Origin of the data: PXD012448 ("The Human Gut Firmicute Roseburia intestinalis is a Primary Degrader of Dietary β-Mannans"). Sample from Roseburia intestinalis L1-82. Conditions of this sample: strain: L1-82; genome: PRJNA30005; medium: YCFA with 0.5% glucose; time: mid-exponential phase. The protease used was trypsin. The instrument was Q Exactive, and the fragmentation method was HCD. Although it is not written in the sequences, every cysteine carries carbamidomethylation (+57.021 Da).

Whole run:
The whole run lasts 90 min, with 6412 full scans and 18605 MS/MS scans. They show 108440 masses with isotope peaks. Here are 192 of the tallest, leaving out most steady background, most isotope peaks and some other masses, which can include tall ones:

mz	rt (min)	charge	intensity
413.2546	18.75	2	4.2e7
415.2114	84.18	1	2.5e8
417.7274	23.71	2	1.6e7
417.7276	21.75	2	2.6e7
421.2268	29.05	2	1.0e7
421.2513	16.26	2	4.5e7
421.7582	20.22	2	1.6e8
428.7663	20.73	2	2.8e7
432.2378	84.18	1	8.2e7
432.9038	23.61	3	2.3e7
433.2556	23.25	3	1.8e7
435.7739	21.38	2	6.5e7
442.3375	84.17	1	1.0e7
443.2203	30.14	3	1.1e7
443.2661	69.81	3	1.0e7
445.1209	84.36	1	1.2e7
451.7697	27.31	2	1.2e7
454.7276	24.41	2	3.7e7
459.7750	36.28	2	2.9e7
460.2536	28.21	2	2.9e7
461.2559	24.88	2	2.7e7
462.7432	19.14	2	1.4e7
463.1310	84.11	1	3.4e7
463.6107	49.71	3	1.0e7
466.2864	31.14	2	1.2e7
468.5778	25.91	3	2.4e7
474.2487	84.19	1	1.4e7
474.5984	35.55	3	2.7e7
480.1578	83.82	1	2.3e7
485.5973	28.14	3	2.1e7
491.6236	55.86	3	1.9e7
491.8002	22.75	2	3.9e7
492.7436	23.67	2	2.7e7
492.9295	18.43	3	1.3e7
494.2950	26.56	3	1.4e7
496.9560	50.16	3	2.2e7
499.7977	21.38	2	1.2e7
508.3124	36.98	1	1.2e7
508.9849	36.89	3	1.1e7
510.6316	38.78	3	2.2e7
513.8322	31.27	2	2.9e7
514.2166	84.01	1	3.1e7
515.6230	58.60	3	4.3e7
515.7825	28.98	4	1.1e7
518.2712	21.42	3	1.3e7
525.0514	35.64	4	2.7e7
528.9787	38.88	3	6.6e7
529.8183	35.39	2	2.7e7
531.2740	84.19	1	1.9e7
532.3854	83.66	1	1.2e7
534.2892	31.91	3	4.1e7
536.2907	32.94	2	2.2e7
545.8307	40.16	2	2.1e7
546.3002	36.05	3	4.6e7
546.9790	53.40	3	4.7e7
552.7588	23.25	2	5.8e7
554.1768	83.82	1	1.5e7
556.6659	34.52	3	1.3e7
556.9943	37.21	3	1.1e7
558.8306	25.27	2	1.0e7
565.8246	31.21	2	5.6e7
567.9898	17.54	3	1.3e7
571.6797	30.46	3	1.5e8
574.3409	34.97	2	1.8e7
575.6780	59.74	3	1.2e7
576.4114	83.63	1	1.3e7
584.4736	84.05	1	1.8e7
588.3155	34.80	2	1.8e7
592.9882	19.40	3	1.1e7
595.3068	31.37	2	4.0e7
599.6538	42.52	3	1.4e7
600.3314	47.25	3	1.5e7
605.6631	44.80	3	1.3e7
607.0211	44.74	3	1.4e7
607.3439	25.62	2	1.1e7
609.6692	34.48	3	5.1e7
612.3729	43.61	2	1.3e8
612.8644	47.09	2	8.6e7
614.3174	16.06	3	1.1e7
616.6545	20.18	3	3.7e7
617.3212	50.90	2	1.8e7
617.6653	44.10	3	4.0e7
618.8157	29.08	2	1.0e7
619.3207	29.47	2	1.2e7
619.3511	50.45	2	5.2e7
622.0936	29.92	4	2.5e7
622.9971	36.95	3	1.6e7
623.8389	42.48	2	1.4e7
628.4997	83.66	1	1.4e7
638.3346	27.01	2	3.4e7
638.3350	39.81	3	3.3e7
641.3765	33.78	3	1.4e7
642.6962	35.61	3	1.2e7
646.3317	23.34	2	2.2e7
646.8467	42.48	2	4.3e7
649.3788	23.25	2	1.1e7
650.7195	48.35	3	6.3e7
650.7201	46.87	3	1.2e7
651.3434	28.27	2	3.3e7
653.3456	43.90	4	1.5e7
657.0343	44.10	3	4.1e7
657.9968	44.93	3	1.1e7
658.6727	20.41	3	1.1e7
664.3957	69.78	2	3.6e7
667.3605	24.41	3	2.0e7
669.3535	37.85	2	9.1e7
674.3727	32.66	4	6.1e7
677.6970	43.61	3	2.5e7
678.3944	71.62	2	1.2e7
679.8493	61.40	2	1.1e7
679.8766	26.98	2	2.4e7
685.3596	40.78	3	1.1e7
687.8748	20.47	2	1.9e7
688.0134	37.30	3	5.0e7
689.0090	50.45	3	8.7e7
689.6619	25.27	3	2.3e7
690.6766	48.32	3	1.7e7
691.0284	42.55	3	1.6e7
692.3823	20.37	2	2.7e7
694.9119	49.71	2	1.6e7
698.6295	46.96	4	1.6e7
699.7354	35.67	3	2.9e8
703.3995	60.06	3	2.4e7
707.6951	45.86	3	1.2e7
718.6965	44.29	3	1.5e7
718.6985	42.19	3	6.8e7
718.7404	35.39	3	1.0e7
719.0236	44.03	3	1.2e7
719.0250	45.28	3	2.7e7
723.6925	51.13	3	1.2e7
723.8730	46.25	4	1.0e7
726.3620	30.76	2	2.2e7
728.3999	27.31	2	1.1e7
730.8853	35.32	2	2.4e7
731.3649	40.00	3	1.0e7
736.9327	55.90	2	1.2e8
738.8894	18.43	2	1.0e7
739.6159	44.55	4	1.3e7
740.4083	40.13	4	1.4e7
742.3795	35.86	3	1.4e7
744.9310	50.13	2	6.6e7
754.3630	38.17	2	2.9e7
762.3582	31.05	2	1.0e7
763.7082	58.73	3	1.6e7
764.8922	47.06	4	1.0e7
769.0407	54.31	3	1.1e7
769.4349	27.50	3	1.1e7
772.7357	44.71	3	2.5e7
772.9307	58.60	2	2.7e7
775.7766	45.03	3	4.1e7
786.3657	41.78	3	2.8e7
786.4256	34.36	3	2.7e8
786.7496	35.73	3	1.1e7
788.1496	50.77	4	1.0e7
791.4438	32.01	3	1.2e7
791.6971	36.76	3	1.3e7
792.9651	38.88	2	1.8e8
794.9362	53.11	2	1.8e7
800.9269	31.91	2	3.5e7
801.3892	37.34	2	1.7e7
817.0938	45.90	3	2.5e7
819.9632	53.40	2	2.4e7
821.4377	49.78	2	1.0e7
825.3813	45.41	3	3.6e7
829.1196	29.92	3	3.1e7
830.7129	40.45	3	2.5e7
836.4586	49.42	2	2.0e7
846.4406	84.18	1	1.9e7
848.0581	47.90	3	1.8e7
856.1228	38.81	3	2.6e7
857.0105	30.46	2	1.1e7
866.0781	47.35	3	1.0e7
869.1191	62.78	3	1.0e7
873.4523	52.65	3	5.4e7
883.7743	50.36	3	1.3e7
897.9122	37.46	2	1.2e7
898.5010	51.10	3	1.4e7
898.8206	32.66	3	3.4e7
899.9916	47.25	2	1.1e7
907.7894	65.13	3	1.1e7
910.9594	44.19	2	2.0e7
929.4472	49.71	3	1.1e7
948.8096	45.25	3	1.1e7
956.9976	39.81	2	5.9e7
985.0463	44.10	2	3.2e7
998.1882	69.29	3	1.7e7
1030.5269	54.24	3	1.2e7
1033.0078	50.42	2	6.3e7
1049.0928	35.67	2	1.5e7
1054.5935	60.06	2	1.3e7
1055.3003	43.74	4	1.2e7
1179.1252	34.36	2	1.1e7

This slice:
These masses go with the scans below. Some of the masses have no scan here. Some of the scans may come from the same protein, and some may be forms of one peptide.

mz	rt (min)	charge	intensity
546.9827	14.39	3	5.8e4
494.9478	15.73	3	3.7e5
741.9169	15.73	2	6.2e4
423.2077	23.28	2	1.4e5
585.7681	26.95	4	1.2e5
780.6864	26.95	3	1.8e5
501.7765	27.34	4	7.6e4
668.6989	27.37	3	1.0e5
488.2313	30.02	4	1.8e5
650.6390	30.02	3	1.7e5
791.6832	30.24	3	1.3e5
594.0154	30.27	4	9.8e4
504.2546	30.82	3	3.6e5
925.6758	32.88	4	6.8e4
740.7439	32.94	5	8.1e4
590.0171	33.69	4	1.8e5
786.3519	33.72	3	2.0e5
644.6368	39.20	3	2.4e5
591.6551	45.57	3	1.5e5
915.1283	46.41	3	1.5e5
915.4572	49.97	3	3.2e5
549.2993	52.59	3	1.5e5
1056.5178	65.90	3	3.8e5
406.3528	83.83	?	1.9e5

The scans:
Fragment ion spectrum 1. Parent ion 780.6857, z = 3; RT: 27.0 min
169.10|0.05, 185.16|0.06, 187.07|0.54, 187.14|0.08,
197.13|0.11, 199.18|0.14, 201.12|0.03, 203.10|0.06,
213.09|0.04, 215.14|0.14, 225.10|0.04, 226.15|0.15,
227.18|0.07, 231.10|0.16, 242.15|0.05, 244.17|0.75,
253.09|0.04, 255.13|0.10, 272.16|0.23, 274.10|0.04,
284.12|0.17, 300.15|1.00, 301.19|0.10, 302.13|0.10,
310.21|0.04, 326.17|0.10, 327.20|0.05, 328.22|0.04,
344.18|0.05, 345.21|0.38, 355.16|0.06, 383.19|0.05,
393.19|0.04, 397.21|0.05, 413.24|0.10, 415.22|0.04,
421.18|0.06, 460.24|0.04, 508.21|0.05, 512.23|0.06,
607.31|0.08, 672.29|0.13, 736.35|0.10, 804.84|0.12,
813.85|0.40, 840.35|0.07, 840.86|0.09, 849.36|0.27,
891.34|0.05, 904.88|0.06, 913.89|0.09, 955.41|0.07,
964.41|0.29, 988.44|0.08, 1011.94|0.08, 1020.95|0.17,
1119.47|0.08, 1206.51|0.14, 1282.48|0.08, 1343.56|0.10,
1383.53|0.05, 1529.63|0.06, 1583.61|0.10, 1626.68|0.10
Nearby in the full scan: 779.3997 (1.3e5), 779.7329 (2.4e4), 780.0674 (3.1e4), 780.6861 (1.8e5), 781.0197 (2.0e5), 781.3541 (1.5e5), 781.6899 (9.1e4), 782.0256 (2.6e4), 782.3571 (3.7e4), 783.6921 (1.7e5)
Assigned peaks: 300.15: b3+, 244.17: y2+, 187.07: b2+, 813.85: y14++, 345.21: y3+, 964.41: y17++, 849.36: y15++, 272.16: a3+, 1020.95: y18++, 284.12: internal-PAD, 231.10: internal-TE, 226.15: y2-H2O+, 215.14: internal-LT, 199.18: internal-IL-CO, 1206.51: y10+, 672.29: y11++, 804.84: y14-H2O++, 197.13: internal-LT-H2O, 302.13: internal-TEA, 413.24: b4+, 1343.56: y11+, 326.17: internal-LTE-H2O, 1626.68: y14+, 736.35: y6+, 913.89: y16++, 840.86: y15-H2O++ isotope, 988.44: y8+, 187.14: internal-LT-CO, 1119.47: y9+, 607.31: y5+, 1011.94: y18-H2O++, 840.35: y15-H2O++, 955.41: y17-H2O++, 227.18: internal-IL, 203.10: internal-TE-CO, 355.16: internal-APAD, 421.18: internal-PADH, 904.88: y16-H2O++, 1529.63: y13+, 344.18: internal-LTE, 169.10: internal-AP, 508.21: internal-PADHS, 327.20: y3-H2O+, 253.09: internal-DH, 460.24: y4+, 225.10: internal-HS, 415.22: internal-LTEA, 328.22: internal-ILT, 213.09: internal-TE-H2O, 310.21: internal-ILT-H2O
Peptide call: DAILTEAPADHSMHDEFDTPK
P(correct): 99%
Protein: Beta-xylosidase (xynB_2, C7GHZ8)

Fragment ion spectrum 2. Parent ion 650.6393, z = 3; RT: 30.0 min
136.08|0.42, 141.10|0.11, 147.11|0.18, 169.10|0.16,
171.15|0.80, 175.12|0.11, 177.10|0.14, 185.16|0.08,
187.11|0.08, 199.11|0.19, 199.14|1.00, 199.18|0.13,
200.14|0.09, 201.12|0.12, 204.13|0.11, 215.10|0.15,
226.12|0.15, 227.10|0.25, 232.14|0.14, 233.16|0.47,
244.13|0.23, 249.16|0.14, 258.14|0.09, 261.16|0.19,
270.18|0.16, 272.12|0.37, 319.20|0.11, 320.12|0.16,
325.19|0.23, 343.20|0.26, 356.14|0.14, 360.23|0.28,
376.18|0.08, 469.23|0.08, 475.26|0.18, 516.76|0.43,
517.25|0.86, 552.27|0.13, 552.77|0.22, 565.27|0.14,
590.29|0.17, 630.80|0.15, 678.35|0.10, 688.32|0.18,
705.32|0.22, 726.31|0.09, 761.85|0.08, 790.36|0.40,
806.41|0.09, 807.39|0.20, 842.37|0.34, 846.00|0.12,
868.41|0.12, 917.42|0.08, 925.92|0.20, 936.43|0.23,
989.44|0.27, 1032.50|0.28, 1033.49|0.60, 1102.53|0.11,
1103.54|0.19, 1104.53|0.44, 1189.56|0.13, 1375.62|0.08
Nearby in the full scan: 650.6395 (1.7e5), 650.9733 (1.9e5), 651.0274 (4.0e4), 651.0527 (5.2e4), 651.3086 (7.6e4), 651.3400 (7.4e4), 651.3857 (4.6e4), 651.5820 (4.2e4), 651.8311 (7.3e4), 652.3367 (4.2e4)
Assigned peaks: 790.36: y14++, 272.12: b3+, 842.37: y7+, 360.23: y3+, 989.44: y8+, 244.13: a3+, 705.32: y6+, 925.92: y17++, 147.11: y1+, 688.32: y12++, 475.26: y4+, 590.29: y5+, 320.12: internal-GFD, 630.80: y11++, 215.10: b2+, 1189.56: y10+, 868.41: y16++, 1102.53: y9+, 761.85: y13++, 187.11: a2+, 1375.62: y12+
Peptide call: VN(+0.98)GVGFDASLFHDDDGRK
P(correct): 99%
Protein: Beta-xylosidase (xynB_2, C7GHZ8)

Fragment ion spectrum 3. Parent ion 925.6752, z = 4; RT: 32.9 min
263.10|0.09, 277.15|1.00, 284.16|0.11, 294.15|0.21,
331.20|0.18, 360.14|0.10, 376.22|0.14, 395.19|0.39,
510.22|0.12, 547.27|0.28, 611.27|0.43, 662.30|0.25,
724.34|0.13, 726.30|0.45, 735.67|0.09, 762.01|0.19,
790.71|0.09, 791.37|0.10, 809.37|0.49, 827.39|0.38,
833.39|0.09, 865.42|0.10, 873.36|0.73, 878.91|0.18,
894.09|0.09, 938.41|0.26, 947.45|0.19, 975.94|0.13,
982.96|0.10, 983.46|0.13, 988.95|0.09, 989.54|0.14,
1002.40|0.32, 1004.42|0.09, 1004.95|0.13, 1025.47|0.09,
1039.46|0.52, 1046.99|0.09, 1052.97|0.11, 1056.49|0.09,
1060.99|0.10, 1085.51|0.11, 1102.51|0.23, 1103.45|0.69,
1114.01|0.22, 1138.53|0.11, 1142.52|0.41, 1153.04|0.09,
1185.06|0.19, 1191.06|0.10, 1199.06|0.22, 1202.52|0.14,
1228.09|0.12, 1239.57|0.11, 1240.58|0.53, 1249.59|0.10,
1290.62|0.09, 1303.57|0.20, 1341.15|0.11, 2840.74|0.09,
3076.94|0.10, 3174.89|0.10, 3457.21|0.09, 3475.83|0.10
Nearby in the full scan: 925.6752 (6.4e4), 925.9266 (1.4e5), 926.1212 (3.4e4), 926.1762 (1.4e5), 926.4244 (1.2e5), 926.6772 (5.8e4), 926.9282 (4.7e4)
Assigned peaks: 277.15: b2+, 873.36: y7+, 1103.45: y9+, 1240.58: b20-H2O++, 1039.46: y9-CH4SO+, 809.37: y7-CH4SO+, 726.30: y6+, 611.27: y5+, 1142.52: b18++, 395.19: y3+, 1002.40: y8+, 547.27: y5-CH4SO+, 938.41: y8-CH4SO+, 662.30: y6-CH4SO+, 1102.51: b27+++, 1199.06: b19++, 1114.01: b17++, 294.15: y2+, 1303.57: y11+, 947.45: b14++, 762.01: b18+++, 331.20: y3-CH4SO+, 878.91: b13++, 1202.52: y10+, 376.22: b3+, 983.46: b15++ isotope, 510.22: y4+, 1239.57: y11-CH4SO+, 1249.59: b20++, 982.96: b15++, 833.39: b20+++, 1056.49: b16++, 263.10: internal-FD
Peptide call: YLVQQTWDHREYHHAFDGITVTEFDTDTM(+15.99)K
P(correct): 99%
Protein: Beta-xylosidase (xynB_2, C7GHZ8)

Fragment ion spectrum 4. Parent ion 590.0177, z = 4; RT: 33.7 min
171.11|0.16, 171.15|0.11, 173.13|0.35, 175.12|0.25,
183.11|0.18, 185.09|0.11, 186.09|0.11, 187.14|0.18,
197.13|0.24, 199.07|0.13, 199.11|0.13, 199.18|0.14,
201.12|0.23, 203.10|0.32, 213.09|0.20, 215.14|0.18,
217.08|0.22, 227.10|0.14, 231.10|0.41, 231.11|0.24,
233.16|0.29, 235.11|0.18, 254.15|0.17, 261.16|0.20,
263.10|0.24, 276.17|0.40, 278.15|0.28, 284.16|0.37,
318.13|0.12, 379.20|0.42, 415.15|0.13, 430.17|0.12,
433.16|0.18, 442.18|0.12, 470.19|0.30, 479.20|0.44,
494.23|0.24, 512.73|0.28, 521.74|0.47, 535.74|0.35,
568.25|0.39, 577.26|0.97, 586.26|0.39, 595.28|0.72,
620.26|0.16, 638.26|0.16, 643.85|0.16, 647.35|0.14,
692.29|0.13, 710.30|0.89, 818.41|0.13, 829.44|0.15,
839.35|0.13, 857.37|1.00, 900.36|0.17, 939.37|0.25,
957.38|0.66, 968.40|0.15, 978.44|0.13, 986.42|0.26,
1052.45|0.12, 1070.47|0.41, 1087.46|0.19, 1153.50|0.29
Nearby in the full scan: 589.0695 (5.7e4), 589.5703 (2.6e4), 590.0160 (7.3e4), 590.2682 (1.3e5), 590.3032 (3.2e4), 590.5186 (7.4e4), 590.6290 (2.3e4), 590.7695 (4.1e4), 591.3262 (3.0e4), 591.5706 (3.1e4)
Assigned peaks: 857.37: y7+, 710.30: y6+, 595.28: y5+, 957.38: b8+, 479.20: b8++, 379.20: y3+, 231.10: internal-TE, 1070.47: b9+, 586.26: b10++, 535.74: b9++, 173.13: internal-TV-CO, 203.10: internal-TE-CO, 470.19: b8-H2O++, 1153.50: b10-H2O+, 278.15: y2+, 986.42: y8+, 939.37: b8-H2O+, 263.10: internal-FD, 494.23: y4+, 197.13: internal-IT-H2O, 201.12: internal-TV, 217.08: internal-DT, 213.09: internal-TE-H2O, 1087.46: y9+, 187.14: internal-IT-CO, 235.11: internal-FD-CO, 433.16: internal-DTDT, 215.14: internal-IT, 183.11: internal-TV-H2O, 900.36: b7+, 638.26: b5+, 171.11: internal-GI, 620.26: b5-H2O+, 968.40: y8-H2O+, 199.07: internal-DT-H2O, 839.35: y7-H2O+, 692.29: y6-H2O+, 430.17: b3+, 1052.45: b9-H2O+, 318.13: internal-TDT
Peptide call: EYHHAFDGITVTEFDTDTMK
P(correct): 99%
Protein: Beta-xylosidase (xynB_2, C7GHZ8)

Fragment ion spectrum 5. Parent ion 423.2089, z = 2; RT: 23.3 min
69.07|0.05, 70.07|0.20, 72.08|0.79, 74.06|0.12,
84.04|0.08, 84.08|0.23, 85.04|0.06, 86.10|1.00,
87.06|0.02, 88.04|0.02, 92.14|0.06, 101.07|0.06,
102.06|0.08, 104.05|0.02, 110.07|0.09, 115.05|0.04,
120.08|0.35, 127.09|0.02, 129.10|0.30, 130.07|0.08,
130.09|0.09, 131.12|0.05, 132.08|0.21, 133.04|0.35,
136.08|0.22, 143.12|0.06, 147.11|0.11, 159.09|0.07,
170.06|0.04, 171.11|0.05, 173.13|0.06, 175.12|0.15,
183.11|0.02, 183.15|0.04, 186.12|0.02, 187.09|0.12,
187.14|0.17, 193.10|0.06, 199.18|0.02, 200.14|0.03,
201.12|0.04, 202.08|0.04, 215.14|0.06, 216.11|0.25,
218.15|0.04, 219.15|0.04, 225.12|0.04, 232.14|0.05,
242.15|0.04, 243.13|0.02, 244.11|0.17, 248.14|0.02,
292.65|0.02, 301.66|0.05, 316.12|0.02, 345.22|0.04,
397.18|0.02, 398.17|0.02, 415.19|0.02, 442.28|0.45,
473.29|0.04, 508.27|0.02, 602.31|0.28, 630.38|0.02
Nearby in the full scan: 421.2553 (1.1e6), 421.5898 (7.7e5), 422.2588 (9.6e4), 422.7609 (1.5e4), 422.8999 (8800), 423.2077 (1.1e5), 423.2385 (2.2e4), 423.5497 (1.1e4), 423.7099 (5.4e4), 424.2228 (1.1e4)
Assigned peaks: 86.10: imm(L/I), 442.28: y4+, 133.04: imm(C(cam)), 602.31: y5+, 216.11: a2+, 70.07: imm(P), 244.11: b2+, 175.12: y1+, 159.09: imm(W), 232.14: y2+, 301.66: y5++, 345.22: y3+
Peptide call: GWCPLGR
P(correct): 99%
Protein: Beta-xylosidase (xynB_2, C7GHZ8)

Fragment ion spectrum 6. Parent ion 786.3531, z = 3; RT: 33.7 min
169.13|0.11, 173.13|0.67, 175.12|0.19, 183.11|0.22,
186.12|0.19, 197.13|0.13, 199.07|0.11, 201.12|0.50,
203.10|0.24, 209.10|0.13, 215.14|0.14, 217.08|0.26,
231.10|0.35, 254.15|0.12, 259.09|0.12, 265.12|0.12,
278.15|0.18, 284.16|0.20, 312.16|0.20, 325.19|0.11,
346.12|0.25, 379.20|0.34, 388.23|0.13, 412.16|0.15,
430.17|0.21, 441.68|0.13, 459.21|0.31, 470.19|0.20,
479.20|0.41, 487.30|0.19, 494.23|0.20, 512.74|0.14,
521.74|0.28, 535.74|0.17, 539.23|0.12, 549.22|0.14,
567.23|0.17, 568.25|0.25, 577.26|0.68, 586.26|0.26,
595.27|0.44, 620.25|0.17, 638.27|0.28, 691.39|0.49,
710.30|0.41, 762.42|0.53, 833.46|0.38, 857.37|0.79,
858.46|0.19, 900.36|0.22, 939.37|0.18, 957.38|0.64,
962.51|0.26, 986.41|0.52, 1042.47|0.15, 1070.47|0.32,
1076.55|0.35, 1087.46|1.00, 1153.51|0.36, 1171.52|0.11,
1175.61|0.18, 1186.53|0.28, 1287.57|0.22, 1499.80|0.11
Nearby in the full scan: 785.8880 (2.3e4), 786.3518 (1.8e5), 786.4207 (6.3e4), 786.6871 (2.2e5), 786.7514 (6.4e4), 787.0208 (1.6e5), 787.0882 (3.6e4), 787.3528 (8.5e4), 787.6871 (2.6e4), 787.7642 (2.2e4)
The same neutral mass as scan 4, at another charge and at about the same time. Recurring here: scan 4's y2+, y3+, y4+, y5+, y6+, y7+, y8+ and y9+.
Assigned peaks: 1087.46: y9+, 857.37: y7+, 957.38: b8+, 986.41: y8+, 595.27: y5+, 479.20: b8++, 710.30: y6+, 1153.51: b10-H2O+, 231.10: internal-TE, 379.20: y3+, 1070.47: b9+, 1186.53: y10+, 638.27: b5+, 586.26: b10++, 217.08: internal-DT, 203.10: internal-TE-CO, 900.36: b7+, 1287.57: y11+, 430.17: b3+, 470.19: b8-H2O++, 494.23: y4+, 939.37: b8-H2O+, 278.15: y2+, 535.74: b9++, 567.23: b4+, 620.25: b5-H2O+, 412.16: b3-H2O+, 1042.47: a9+, 215.14: internal-IT, 549.22: b4-H2O+, 209.10: internal-HA, 441.68: b7-H2O++, 197.13: internal-IT-H2O, 539.23: a4+, 265.12: a2+, 199.07: internal-DT-H2O, 1171.52: b10+
Peptide call: EYHHAFDGITVTEFDTDTMK
P(correct): 99%
Protein: Beta-xylosidase (xynB_2, C7GHZ8)
Likely also present: ISEEIGKTPVQVNEAAGFVVNR, 3+, precursor 786.42. Ions: 175.12: y1+, 201.12: b2+, 388.23: y3+, 459.21: b4+, 487.30: y4+, 691.39: y6+, 762.42: y7+, 833.46: y8+, 858.46: b8+, 962.51: y9+, 1076.55: y10+, 1175.61: y11+, 1499.80: y14+

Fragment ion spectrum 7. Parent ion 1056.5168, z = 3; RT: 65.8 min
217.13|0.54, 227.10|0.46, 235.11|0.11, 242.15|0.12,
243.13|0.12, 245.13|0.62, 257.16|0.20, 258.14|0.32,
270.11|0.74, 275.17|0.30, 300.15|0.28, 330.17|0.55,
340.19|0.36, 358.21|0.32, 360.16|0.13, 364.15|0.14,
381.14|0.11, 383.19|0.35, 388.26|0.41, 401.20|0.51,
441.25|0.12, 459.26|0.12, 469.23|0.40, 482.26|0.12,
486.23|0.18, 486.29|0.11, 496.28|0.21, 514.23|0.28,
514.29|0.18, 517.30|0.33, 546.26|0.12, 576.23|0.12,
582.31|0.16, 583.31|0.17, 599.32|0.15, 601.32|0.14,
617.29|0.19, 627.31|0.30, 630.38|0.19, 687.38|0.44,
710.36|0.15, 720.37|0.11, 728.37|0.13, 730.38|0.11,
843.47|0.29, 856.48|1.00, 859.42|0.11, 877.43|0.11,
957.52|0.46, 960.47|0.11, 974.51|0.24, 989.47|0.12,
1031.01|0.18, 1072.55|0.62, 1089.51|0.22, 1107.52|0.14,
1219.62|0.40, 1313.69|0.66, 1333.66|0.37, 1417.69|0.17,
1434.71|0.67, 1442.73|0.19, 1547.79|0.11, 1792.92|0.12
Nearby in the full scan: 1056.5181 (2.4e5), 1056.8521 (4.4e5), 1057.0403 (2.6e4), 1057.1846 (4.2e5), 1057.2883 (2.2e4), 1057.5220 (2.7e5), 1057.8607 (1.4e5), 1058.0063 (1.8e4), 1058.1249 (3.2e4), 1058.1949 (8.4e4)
Assigned peaks: 856.48: y7+, 270.11: internal-PGD, 1434.71: y12+, 1072.55: y9+, 245.13: internal-PF, 330.17: b3+, 217.13: internal-PF-CO, 401.20: b4+, 227.10: internal-EP, 957.52: y8+, 388.26: y3+, 1219.62: y10+, 469.23: internal-PELE, 1333.66: y11+, 340.19: internal-PEL, 383.19: b4-H2O+, 517.30: y4+, 358.21: internal-PFI, 258.14: y2-NH3+, 627.31: internal-PGDPFI, 275.17: y2+, 514.23: internal-PGDPF, 1089.51: b10-H2O+, 496.28: b5-H2O+, 257.16: y2-H2O+, 630.38: y5+, 1031.01: y18++, 514.29: b5+, 1417.69: y12-NH3+, 583.31: b6-H2O+, 582.31: internal-PELEI, 1107.52: b10+, 601.32: b6+, 364.15: internal-SFE, 360.16: internal-DPF, 459.26: internal-PFIT, 242.15: internal-IQ, 1547.79: y13+, 486.29: a5+, 720.37: internal-PFITNF, 730.38: b7-H2O+, 859.42: b8-H2O+, 877.43: b8+, 960.47: b9-H2O+, 235.11: internal-SF
Peptide call: TLDALSFETEPGDPFITNFDTPELEIQK
P(correct): 99%
Protein: Beta-xylosidase (xynB_2, C7GHZ8)
Likely also present: ELGVTPM(+15.99)ATWVAGALGGVEPEIMGVGPVASTR, 3+, precursor 1056.88. Ions: 243.13: b2+, 300.15: b3+, 687.38: y7+, 843.47: y9+, 974.51: y10+, 1313.69: y13+, 1442.73: y14+

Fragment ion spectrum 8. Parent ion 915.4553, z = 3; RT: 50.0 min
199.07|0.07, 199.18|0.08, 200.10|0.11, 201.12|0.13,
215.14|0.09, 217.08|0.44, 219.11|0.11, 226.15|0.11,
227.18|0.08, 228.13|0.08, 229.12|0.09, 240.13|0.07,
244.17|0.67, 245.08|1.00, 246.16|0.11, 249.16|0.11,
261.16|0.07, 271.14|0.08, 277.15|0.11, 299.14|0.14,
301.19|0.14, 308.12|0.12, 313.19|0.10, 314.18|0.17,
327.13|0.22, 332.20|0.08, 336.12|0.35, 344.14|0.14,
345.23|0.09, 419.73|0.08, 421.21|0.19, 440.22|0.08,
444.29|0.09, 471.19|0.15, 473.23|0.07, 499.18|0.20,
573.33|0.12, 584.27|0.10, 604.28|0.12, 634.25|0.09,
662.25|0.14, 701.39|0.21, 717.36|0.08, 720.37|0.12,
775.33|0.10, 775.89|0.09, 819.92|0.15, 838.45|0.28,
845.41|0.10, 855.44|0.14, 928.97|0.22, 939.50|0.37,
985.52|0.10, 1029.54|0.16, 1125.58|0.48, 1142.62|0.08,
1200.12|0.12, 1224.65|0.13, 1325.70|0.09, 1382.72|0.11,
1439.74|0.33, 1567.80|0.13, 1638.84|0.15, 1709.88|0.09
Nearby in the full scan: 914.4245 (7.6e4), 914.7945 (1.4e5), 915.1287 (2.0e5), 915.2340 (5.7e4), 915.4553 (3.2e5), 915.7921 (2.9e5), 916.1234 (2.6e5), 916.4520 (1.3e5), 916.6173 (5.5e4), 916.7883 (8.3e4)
Assigned peaks: 1125.58: y9+, 939.50: y8+, 336.12: internal-N(+0.98)GY, 1439.74: y13+, 838.45: y7+, 928.97: y17++, 701.39: y6+, 499.18: internal-N(+0.98)GYY, 819.92: y15++, 1638.84: y15+, 855.44: y16++, 1224.65: y10+, 201.12: a2+, 1567.80: y14+, 720.37: y13++, 573.33: y5+, 246.16: y2+, 1382.72: y12+, 775.33: b6+, 985.52: y18++, 775.89: y14-NH3++, 1709.88: y16+, 229.12: b2+, 345.23: y3+, 444.29: y4+, 1325.70: y11+, 271.14: internal-AAQ, 419.73: y7++, 332.20: internal-LFA, 440.22: internal-YYL
Peptide call: IN(+0.98)GYYYLFAAQGGTVWTHQEVVAR
P(correct): 95%
Protein: Beta-xylosidase (xynB_2, C7GHZ8)

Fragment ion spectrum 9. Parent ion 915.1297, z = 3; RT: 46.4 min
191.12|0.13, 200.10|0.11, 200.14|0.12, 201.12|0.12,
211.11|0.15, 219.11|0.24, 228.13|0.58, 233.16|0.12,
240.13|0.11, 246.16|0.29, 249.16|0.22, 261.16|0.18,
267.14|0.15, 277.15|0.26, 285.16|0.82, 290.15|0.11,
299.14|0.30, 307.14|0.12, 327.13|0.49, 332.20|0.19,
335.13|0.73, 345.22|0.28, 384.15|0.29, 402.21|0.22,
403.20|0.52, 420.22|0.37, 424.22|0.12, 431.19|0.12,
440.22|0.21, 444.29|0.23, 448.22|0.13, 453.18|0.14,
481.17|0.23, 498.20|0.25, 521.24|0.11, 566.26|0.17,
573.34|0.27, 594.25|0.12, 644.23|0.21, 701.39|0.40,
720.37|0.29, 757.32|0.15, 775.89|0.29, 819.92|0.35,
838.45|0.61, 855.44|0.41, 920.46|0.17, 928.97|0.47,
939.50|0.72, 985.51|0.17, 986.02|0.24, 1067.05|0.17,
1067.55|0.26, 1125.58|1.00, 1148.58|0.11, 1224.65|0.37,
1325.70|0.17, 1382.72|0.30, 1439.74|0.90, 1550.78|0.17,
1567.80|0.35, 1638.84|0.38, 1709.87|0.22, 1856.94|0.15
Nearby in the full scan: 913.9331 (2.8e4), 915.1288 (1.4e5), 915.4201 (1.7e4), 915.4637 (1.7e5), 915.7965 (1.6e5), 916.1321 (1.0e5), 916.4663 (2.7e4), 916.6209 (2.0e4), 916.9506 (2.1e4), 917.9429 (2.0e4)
Relative to scan 8, this peptide measures about 0.98 Da lighter. Recurring here: scan 8's y13++, y14+, y15+, y15++, y16+, y16++, y17++ and y18++. Moved by the same mass: that scan's b2+ to 228.13.
Assigned peaks: 1125.58: y9+, 1439.74: y13+, 285.16: b3+, 335.13: internal-NGY, 939.50: y8+, 838.45: y7+, 228.13: b2+, 327.13: internal-YY, 928.97: y17++, 855.44: y16++, 701.39: y6+, 1638.84: y15+, 1224.65: y10+, 420.22: a4+, 819.92: y15++, 1567.80: y14+, 299.14: internal-YY-CO, 1382.72: y12+, 246.16: y2+, 384.15: internal-GYY, 775.89: y14-NH3++, 720.37: y13++, 345.22: y3+, 573.34: y5+, 277.15: internal-YL, 1067.55: y19++ isotope, 498.20: internal-NGYY, 986.02: y18++ isotope, 219.11: internal-FA, 444.29: y4+, 249.16: internal-YL-CO, 1709.87: y16+, 440.22: internal-YYL, 332.20: internal-LFA, 261.16: internal-LF, 1325.70: y11+, 985.51: y18++, 1067.05: y19++, 1550.78: y14-NH3+, 920.46: y17-NH3++, 267.14: b3-H2O+, 211.11: b2-NH3+, 757.32: b6-NH3+, 1856.94: y17+, 448.22: b4+, 191.12: internal-FA-CO, 431.19: b4-NH3+, 233.16: internal-LF-CO, 200.14: a2+, 424.22: internal-YLF, 594.25: b5-NH3+, 201.12: internal-TV, 200.10: internal-AQ, 1148.58: y20++, 290.15: internal-FAA
Peptide call: INGYYYLFAAQGGTVWTHQEVVAR
P(correct): 99%
Protein: Beta-xylosidase (xynB_2, C7GHZ8)

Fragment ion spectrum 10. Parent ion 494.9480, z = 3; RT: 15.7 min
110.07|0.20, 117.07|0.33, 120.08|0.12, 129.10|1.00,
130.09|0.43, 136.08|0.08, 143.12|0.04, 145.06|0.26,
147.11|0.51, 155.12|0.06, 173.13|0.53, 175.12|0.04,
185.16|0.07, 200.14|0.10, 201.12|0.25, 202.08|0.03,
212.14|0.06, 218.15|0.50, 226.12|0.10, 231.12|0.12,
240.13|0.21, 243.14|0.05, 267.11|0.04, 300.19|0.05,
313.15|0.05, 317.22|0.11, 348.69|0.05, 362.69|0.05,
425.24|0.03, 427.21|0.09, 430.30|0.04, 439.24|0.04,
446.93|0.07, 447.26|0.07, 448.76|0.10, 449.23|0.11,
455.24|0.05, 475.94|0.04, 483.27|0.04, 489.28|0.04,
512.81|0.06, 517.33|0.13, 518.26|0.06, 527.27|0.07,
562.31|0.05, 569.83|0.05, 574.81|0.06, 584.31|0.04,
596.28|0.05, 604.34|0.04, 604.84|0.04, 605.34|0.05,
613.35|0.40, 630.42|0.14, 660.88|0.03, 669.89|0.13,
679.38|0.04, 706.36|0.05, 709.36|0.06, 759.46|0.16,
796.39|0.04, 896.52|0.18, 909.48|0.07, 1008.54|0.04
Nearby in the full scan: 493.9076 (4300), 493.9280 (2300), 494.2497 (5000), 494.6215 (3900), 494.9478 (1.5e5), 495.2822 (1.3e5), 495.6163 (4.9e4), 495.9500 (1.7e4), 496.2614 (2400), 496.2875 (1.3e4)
Assigned peaks: 129.10: y1-H2O+, 147.11: y1+, 218.15: y2+, 130.09: y1-NH3+, 613.35: y11++, 117.07: a2+, 145.06: b2+, 201.12: y2-NH3+, 240.13: b3-H2O+, 110.07: imm(H), 896.52: y8+, 759.46: y7+, 630.42: y6+, 517.33: y5+, 669.89: y12++, 317.22: y3+, 448.76: y8++, 200.14: y2-H2O+, 427.21: b8++, 447.26: y12+++ isotope, 527.27: b10++, 446.93: y12+++, 518.26: b10-H2O++, 512.81: y9++, 574.81: b11-H2O++, 605.34: y11-NH3++ isotope, 243.14: internal-NK, 300.19: y3-NH3+, 706.36: b7-H2O+, 569.83: y10++, 362.69: b7++, 267.11: internal-HE, 604.84: y11-NH3++, 430.30: y4+, 604.34: y11-H2O++, 475.94: y13+++, 660.88: y12-H2O++, 202.08: internal-SN
Peptide call: GSLSNKHELSLVAK
P(correct): 99%
Protein: Beta-xylosidase (xynB_2, C7GHZ8)

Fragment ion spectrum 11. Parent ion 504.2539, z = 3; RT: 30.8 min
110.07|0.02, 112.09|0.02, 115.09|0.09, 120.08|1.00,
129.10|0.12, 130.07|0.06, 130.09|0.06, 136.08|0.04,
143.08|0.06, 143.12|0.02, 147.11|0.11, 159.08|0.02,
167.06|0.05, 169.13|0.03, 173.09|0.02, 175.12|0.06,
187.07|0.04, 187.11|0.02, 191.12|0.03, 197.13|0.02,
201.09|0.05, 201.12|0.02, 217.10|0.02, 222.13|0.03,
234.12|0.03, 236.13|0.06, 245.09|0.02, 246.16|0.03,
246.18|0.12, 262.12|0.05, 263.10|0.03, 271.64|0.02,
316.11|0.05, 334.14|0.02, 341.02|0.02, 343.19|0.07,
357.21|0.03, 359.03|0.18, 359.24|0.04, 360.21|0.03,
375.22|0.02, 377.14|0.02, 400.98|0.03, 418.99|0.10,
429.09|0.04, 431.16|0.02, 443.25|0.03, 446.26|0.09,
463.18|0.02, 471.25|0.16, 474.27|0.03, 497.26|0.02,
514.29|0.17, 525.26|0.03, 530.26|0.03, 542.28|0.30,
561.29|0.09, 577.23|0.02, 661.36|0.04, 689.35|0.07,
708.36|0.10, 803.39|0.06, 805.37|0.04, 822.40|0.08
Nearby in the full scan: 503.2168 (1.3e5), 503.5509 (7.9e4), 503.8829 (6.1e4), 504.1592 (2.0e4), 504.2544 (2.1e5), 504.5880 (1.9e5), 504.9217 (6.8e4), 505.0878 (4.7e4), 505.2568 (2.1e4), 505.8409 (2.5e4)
Assigned peaks: 120.08: imm(F), 542.28: b4+, 514.29: a4+, 471.25: b3+, 246.18: y2+, 129.10: y1-H2O+, 147.11: y1+, 708.36: y6+, 446.26: y4+, 561.29: y5+, 822.40: y7+, 343.19: b2+, 689.35: b5+, 130.09: y1-NH3+, 803.39: b6+, 236.13: b3++, 262.12: internal-FN, 316.11: internal-DAE, 201.09: internal-AE, 805.37: y7-NH3+, 661.36: a5+, 187.07: internal-DA, 357.21: y3-H2O+, 525.26: b4-NH3+, 443.25: a3+, 234.12: internal-FN-CO, 263.10: internal-FD, 112.09: imm(R-NH3), 159.08: internal-DA-CO, 334.14: internal-FDA, 463.18: internal-FDAE, 375.22: y3+, 271.64: b4++, 173.09: internal-AE-CO, 377.14: internal-NFD
Peptide call: RWQAFNFDAEVK
P(correct): 99%
Protein: Beta-xylosidase (xynB_2, C7GHZ8)

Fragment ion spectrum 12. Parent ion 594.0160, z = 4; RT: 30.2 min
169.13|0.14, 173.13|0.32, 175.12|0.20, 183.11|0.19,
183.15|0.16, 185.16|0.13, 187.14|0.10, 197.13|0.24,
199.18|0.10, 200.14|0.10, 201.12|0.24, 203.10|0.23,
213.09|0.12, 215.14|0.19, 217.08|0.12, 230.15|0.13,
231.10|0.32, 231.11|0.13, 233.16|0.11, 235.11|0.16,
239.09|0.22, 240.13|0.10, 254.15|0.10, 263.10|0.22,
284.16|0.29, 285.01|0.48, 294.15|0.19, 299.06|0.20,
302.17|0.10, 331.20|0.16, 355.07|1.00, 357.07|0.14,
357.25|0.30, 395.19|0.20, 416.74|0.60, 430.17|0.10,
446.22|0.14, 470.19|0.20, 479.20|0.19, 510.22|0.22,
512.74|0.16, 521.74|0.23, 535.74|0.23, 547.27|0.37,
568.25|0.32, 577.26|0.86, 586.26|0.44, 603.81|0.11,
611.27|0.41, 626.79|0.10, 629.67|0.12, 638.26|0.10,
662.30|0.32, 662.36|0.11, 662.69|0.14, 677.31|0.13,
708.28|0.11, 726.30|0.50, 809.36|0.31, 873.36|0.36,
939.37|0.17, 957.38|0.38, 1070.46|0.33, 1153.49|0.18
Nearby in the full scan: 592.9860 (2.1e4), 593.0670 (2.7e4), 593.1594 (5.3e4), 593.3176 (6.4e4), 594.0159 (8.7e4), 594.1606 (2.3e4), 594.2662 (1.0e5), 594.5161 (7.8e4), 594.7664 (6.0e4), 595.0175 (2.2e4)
Relative to scan 4, this peptide measures about 15.99 Da heavier. The peaks in common include that scan's b3+, b5+, b8+, b8++, b9+, b9++ and b10++. Moved by the same mass: that scan's y2+ to 294.15, y3+ to 395.19, y4+ to 510.22, y5+ to 611.27, y6+ to 726.30.
Assigned peaks: 577.26: b10-H2O++, 726.30: y6+, 586.26: b10++, 611.27: y5+, 957.38: b8+, 547.27: y5-CH4SO+, 873.36: y7+, 1070.46: b9+, 662.30: y6-CH4SO+, 809.36: y7-CH4SO+, 284.16: internal-TVT-H2O, 535.74: b9++, 510.22: y4+, 395.19: y3+, 470.19: b8-H2O++, 479.20: b8++, 294.15: y2+, 939.37: b8-H2O+, 331.20: y3-CH4SO+, 446.22: y4-CH4SO+, 677.31: b12-H2O++, 230.15: y2-CH4SO+, 708.28: y6-H2O+, 626.79: b11-H2O++, 302.17: internal-TVT, 638.26: b5+, 430.17: b3+
Peptide call: EYHHAFDGITVTEFDTDTM(+15.99)K
P(correct): 99%
Protein: Beta-xylosidase (xynB_2, C7GHZ8)

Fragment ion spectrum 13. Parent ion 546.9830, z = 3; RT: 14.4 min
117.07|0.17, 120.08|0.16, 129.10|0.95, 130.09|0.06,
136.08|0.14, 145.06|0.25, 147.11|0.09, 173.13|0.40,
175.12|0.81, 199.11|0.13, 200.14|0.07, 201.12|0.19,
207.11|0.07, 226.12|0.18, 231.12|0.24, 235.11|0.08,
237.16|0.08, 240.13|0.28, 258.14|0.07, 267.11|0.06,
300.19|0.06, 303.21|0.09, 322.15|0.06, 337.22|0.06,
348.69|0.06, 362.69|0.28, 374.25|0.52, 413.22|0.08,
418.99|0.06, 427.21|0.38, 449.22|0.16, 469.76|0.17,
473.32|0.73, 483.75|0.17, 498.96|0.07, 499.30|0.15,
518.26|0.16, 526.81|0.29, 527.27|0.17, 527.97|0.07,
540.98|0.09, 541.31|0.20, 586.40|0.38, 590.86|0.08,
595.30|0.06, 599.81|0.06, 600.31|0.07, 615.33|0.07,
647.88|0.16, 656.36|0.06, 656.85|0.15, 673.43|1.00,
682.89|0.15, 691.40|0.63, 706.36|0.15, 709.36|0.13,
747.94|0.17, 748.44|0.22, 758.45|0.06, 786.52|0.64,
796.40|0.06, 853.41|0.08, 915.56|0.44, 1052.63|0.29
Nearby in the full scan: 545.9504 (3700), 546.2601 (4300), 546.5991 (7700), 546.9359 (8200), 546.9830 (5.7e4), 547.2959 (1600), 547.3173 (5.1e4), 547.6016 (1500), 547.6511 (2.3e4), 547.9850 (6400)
Relative to scan 10, the neutral mass is about 156.11 Da heavier. Recurring here: that scan's b2+, b7++, b8++ and b10++. Moved by the same mass: that scan's y1+ to 303.21 (y2+ here), y2+ to 374.25 (y3+ here), y3+ to 473.32 (y4+ here), y4+ to 586.40 (y5+ here), y5+ to 673.43 (y6+ here).
Assigned peaks: 673.43: y6+, 175.12: y1+, 473.32: y4+, 786.52: y7+, 691.40: y12++, 374.25: y3+, 915.56: y8+, 173.13: internal-SL-CO, 427.21: b8++, 586.40: y5+, 1052.63: y9+, 526.81: y9++, 240.13: b3-H2O+, 362.69: b7++, 145.06: b2+, 748.44: y13++ isotope, 201.12: internal-SL, 483.75: b9++, 117.07: a2+, 747.94: y13++, 527.27: b10++, 518.26: b10-H2O++, 647.88: y11++, 706.36: b7-H2O+, 682.89: y12-NH3++, 303.21: y2+, 540.98: precursor-H2O+++, 853.41: b8+, 590.86: y10++, 237.16: y4++, 200.14: internal-AK, 527.97: y14+++, 258.14: b3+, 498.96: y13+++, 300.19: internal-SLV, 337.22: y6++, 267.11: internal-HE
Peptide call: GSLSNKHELSLVAKR
P(correct): 99%
Protein: Beta-xylosidase (xynB_2, C7GHZ8)

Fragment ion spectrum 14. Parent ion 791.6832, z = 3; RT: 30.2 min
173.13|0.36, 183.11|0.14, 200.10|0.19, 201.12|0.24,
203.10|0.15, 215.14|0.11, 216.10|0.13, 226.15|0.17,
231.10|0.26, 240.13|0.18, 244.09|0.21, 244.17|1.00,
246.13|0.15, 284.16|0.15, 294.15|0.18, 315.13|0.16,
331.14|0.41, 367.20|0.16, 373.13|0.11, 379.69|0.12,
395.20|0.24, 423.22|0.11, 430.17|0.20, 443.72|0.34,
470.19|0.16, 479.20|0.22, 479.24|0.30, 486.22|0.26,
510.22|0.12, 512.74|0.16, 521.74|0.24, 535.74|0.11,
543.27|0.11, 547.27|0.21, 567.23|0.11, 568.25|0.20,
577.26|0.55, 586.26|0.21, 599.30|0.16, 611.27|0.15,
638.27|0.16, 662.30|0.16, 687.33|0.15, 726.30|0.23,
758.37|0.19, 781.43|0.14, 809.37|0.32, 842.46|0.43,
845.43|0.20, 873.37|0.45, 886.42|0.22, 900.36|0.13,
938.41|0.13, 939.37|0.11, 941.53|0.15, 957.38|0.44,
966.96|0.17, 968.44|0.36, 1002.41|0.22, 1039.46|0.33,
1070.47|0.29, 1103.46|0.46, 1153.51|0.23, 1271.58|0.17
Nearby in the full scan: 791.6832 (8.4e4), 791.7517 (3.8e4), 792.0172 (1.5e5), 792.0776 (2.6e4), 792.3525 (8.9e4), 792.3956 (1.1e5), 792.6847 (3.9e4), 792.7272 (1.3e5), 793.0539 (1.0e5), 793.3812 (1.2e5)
Same neutral mass as scan 12, in a different charge state and at about the same time. Recurring here: that scan's b9++, b10++, y2+, y3+, y4+, y5+, y6+ and y7+.
Assigned peaks: 577.26: b10-H2O++, 1103.46: y9+, 873.37: y7+, 957.38: b8+, 1039.46: y9-CH4SO+, 809.37: y7-CH4SO+, 1070.47: b9+, 395.20: y3+, 1153.51: b10-H2O+, 726.30: y6+, 479.20: b8++, 1002.41: y8+, 547.27: y5-CH4SO+, 586.26: b10++, 430.17: b3+, 294.15: y2+, 662.30: y6-CH4SO+, 638.27: b5+, 470.19: b8-H2O++, 611.27: y5+, 900.36: b7+, 938.41: y8-CH4SO+, 510.22: y4+, 535.74: b9++, 939.37: b8-H2O+, 567.23: b4+
Peptide call: EYHHAFDGITVTEFDTDTM(+15.99)K
P(correct): 99%
Protein: Beta-xylosidase (xynB_2, C7GHZ8)

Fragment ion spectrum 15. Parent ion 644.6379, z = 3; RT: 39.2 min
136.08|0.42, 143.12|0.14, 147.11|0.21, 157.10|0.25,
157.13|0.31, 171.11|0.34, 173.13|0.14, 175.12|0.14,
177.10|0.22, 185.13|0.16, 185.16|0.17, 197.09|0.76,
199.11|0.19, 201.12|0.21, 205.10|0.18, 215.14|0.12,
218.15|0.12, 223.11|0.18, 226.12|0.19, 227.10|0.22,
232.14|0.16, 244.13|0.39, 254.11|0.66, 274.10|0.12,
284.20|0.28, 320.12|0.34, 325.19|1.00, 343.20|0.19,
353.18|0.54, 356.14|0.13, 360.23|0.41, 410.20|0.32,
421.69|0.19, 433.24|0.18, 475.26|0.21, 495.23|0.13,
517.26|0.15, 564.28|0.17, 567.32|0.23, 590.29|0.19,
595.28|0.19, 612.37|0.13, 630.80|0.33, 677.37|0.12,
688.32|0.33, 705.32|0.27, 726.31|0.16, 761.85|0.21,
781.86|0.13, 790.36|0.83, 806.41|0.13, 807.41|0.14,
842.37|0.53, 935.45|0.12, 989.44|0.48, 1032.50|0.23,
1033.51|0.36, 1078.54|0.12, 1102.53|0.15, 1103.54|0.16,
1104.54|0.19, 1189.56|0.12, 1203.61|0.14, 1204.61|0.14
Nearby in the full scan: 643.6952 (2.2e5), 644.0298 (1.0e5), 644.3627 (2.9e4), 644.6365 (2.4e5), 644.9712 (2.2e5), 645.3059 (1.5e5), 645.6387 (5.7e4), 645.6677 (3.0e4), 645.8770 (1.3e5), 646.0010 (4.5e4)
Compared with scan 2, this peptide measures about 18.00 Da lighter. The peaks in common include that scan's y7+, y8+, y9+, y10+, y11++, y12++, y13++ and y14++. Moved by the same mass: that scan's b2+ to 197.09, b3+ to 254.11.
Assigned peaks: 325.19: a4+, 790.36: y14++, 197.09: b2+, 254.11: b3+, 353.18: b4+, 842.37: y7+, 989.44: y8+, 360.23: y3+, 320.12: internal-GFD, 630.80: y11++, 688.32: y12++, 410.20: b5+, 705.32: y6+, 157.10: internal-GV, 177.10: internal-GF-CO, 147.11: y1+, 201.12: internal-SL, 475.26: y4+, 761.85: y13++, 595.28: y10++, 226.12: a3+, 421.69: y7++, 590.29: y5+, 1104.54: y9+ 2nd isotope, 205.10: internal-GF, 1103.54: y9+ isotope, 726.31: b8-NH3+, 1102.53: y9+, 173.13: internal-SL-CO, 495.23: y8++, 1189.56: y10+, 274.10: internal-DAS
Peptide call: VN(-17.03)GVGFDASLFHDDDGRK
P(correct): 75%
Protein: Beta-xylosidase (xynB_2, C7GHZ8), if the peptide is right

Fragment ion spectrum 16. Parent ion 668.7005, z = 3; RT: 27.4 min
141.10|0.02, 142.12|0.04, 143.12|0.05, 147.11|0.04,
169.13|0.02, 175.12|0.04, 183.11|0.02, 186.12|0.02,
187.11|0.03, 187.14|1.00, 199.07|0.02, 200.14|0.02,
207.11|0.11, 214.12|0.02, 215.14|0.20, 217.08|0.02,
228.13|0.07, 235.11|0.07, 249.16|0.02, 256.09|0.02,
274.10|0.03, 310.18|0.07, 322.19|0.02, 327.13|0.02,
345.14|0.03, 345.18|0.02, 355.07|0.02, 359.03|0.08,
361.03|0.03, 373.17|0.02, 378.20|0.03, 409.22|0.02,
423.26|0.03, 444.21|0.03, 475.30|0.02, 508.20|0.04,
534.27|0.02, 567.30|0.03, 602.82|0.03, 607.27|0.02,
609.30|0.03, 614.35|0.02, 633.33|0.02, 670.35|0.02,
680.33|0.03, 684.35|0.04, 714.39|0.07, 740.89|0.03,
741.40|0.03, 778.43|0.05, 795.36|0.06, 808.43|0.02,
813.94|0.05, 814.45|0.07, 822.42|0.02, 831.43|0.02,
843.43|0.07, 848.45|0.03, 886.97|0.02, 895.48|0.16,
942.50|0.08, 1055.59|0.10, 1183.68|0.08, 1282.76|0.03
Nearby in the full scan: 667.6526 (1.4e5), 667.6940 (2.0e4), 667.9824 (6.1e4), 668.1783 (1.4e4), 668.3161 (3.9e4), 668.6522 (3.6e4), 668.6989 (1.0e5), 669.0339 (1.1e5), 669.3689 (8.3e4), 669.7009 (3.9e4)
Assigned peaks: 187.14: a2+, 215.14: b2+, 895.48: y16++, 207.11: internal-YA-CO, 1055.59: y9+, 1183.68: y10+, 942.50: y8+, 843.43: y7+, 714.39: y6+, 235.11: internal-YA, 310.18: y2+, 814.45: y15++ isotope, 813.94: y15++, 778.43: y14++, 147.11: y1+, 274.10: internal-GTD, 345.14: internal-AGTD, 423.26: y3+, 741.40: y13-NH3++, 378.20: b3+, 1282.76: y11+, 256.09: internal-GTD-H2O, 199.07: internal-TD-H2O, 217.08: internal-TD, 373.17: internal-GTDV
Peptide call: TIYAGTDVKLVEGPHLYK
P(correct): 99%
Protein: Beta-xylosidase (xynB_2, C7GHZ8)

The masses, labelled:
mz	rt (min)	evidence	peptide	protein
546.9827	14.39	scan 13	GSLSNKHELSLVAKR	Beta-xylosidase (C7GHZ8)
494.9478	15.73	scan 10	GSLSNKHELSLVAK	Beta-xylosidase (C7GHZ8)
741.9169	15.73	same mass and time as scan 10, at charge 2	GSLSNKHELSLVAK	Beta-xylosidase (C7GHZ8)
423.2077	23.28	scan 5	GWCPLGR	Beta-xylosidase (C7GHZ8)
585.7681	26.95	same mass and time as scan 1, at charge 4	DAILTEAPADHSMHDEFDTPK	Beta-xylosidase (C7GHZ8)
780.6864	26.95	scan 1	DAILTEAPADHSMHDEFDTPK	Beta-xylosidase (C7GHZ8)
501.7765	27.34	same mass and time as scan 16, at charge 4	TIYAGTDVKLVEGPHLYK	Beta-xylosidase (C7GHZ8)
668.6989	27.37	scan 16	TIYAGTDVKLVEGPHLYK	Beta-xylosidase (C7GHZ8)
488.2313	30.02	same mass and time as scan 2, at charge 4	VN(+0.98)GVGFDASLFHDDDGRK	Beta-xylosidase (C7GHZ8)
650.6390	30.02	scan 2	VN(+0.98)GVGFDASLFHDDDGRK	Beta-xylosidase (C7GHZ8)
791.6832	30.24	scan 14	EYHHAFDGITVTEFDTDTM(+15.99)K	Beta-xylosidase (C7GHZ8)
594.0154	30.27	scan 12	EYHHAFDGITVTEFDTDTM(+15.99)K	Beta-xylosidase (C7GHZ8)
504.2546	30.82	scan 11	RWQAFNFDAEVK	Beta-xylosidase (C7GHZ8)
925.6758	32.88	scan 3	YLVQQTWDHREYHHAFDGITVTEFDTDTM(+15.99)K	Beta-xylosidase (C7GHZ8)
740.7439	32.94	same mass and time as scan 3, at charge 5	YLVQQTWDHREYHHAFDGITVTEFDTDTM(+15.99)K	Beta-xylosidase (C7GHZ8)
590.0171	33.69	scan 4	EYHHAFDGITVTEFDTDTMK	Beta-xylosidase (C7GHZ8)
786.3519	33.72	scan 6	EYHHAFDGITVTEFDTDTMK	Beta-xylosidase (C7GHZ8)
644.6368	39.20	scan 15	VN(-17.03)GVGFDASLFHDDDGRK (uncertain)	Beta-xylosidase (C7GHZ8), if the peptide is right
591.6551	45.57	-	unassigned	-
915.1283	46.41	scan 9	INGYYYLFAAQGGTVWTHQEVVAR	Beta-xylosidase (C7GHZ8)
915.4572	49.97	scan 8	IN(+0.98)GYYYLFAAQGGTVWTHQEVVAR	Beta-xylosidase (C7GHZ8)
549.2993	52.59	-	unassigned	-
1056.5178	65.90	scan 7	TLDALSFETEPGDPFITNFDTPELEIQK	Beta-xylosidase (C7GHZ8)
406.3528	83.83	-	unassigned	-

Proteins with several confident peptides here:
- Scans 1, 2, 3, 4, 5, 6, 7, 8, 9, 10, 11, 12, 13, 14 and 16: 11 peptides of Beta-xylosidase (xynB_2, C7GHZ8). These scans cover residues 122-169, 177-218, 221-248, 284-290, 322-342 and 372-397 of its 540 residues. Scan 15 may belong here too.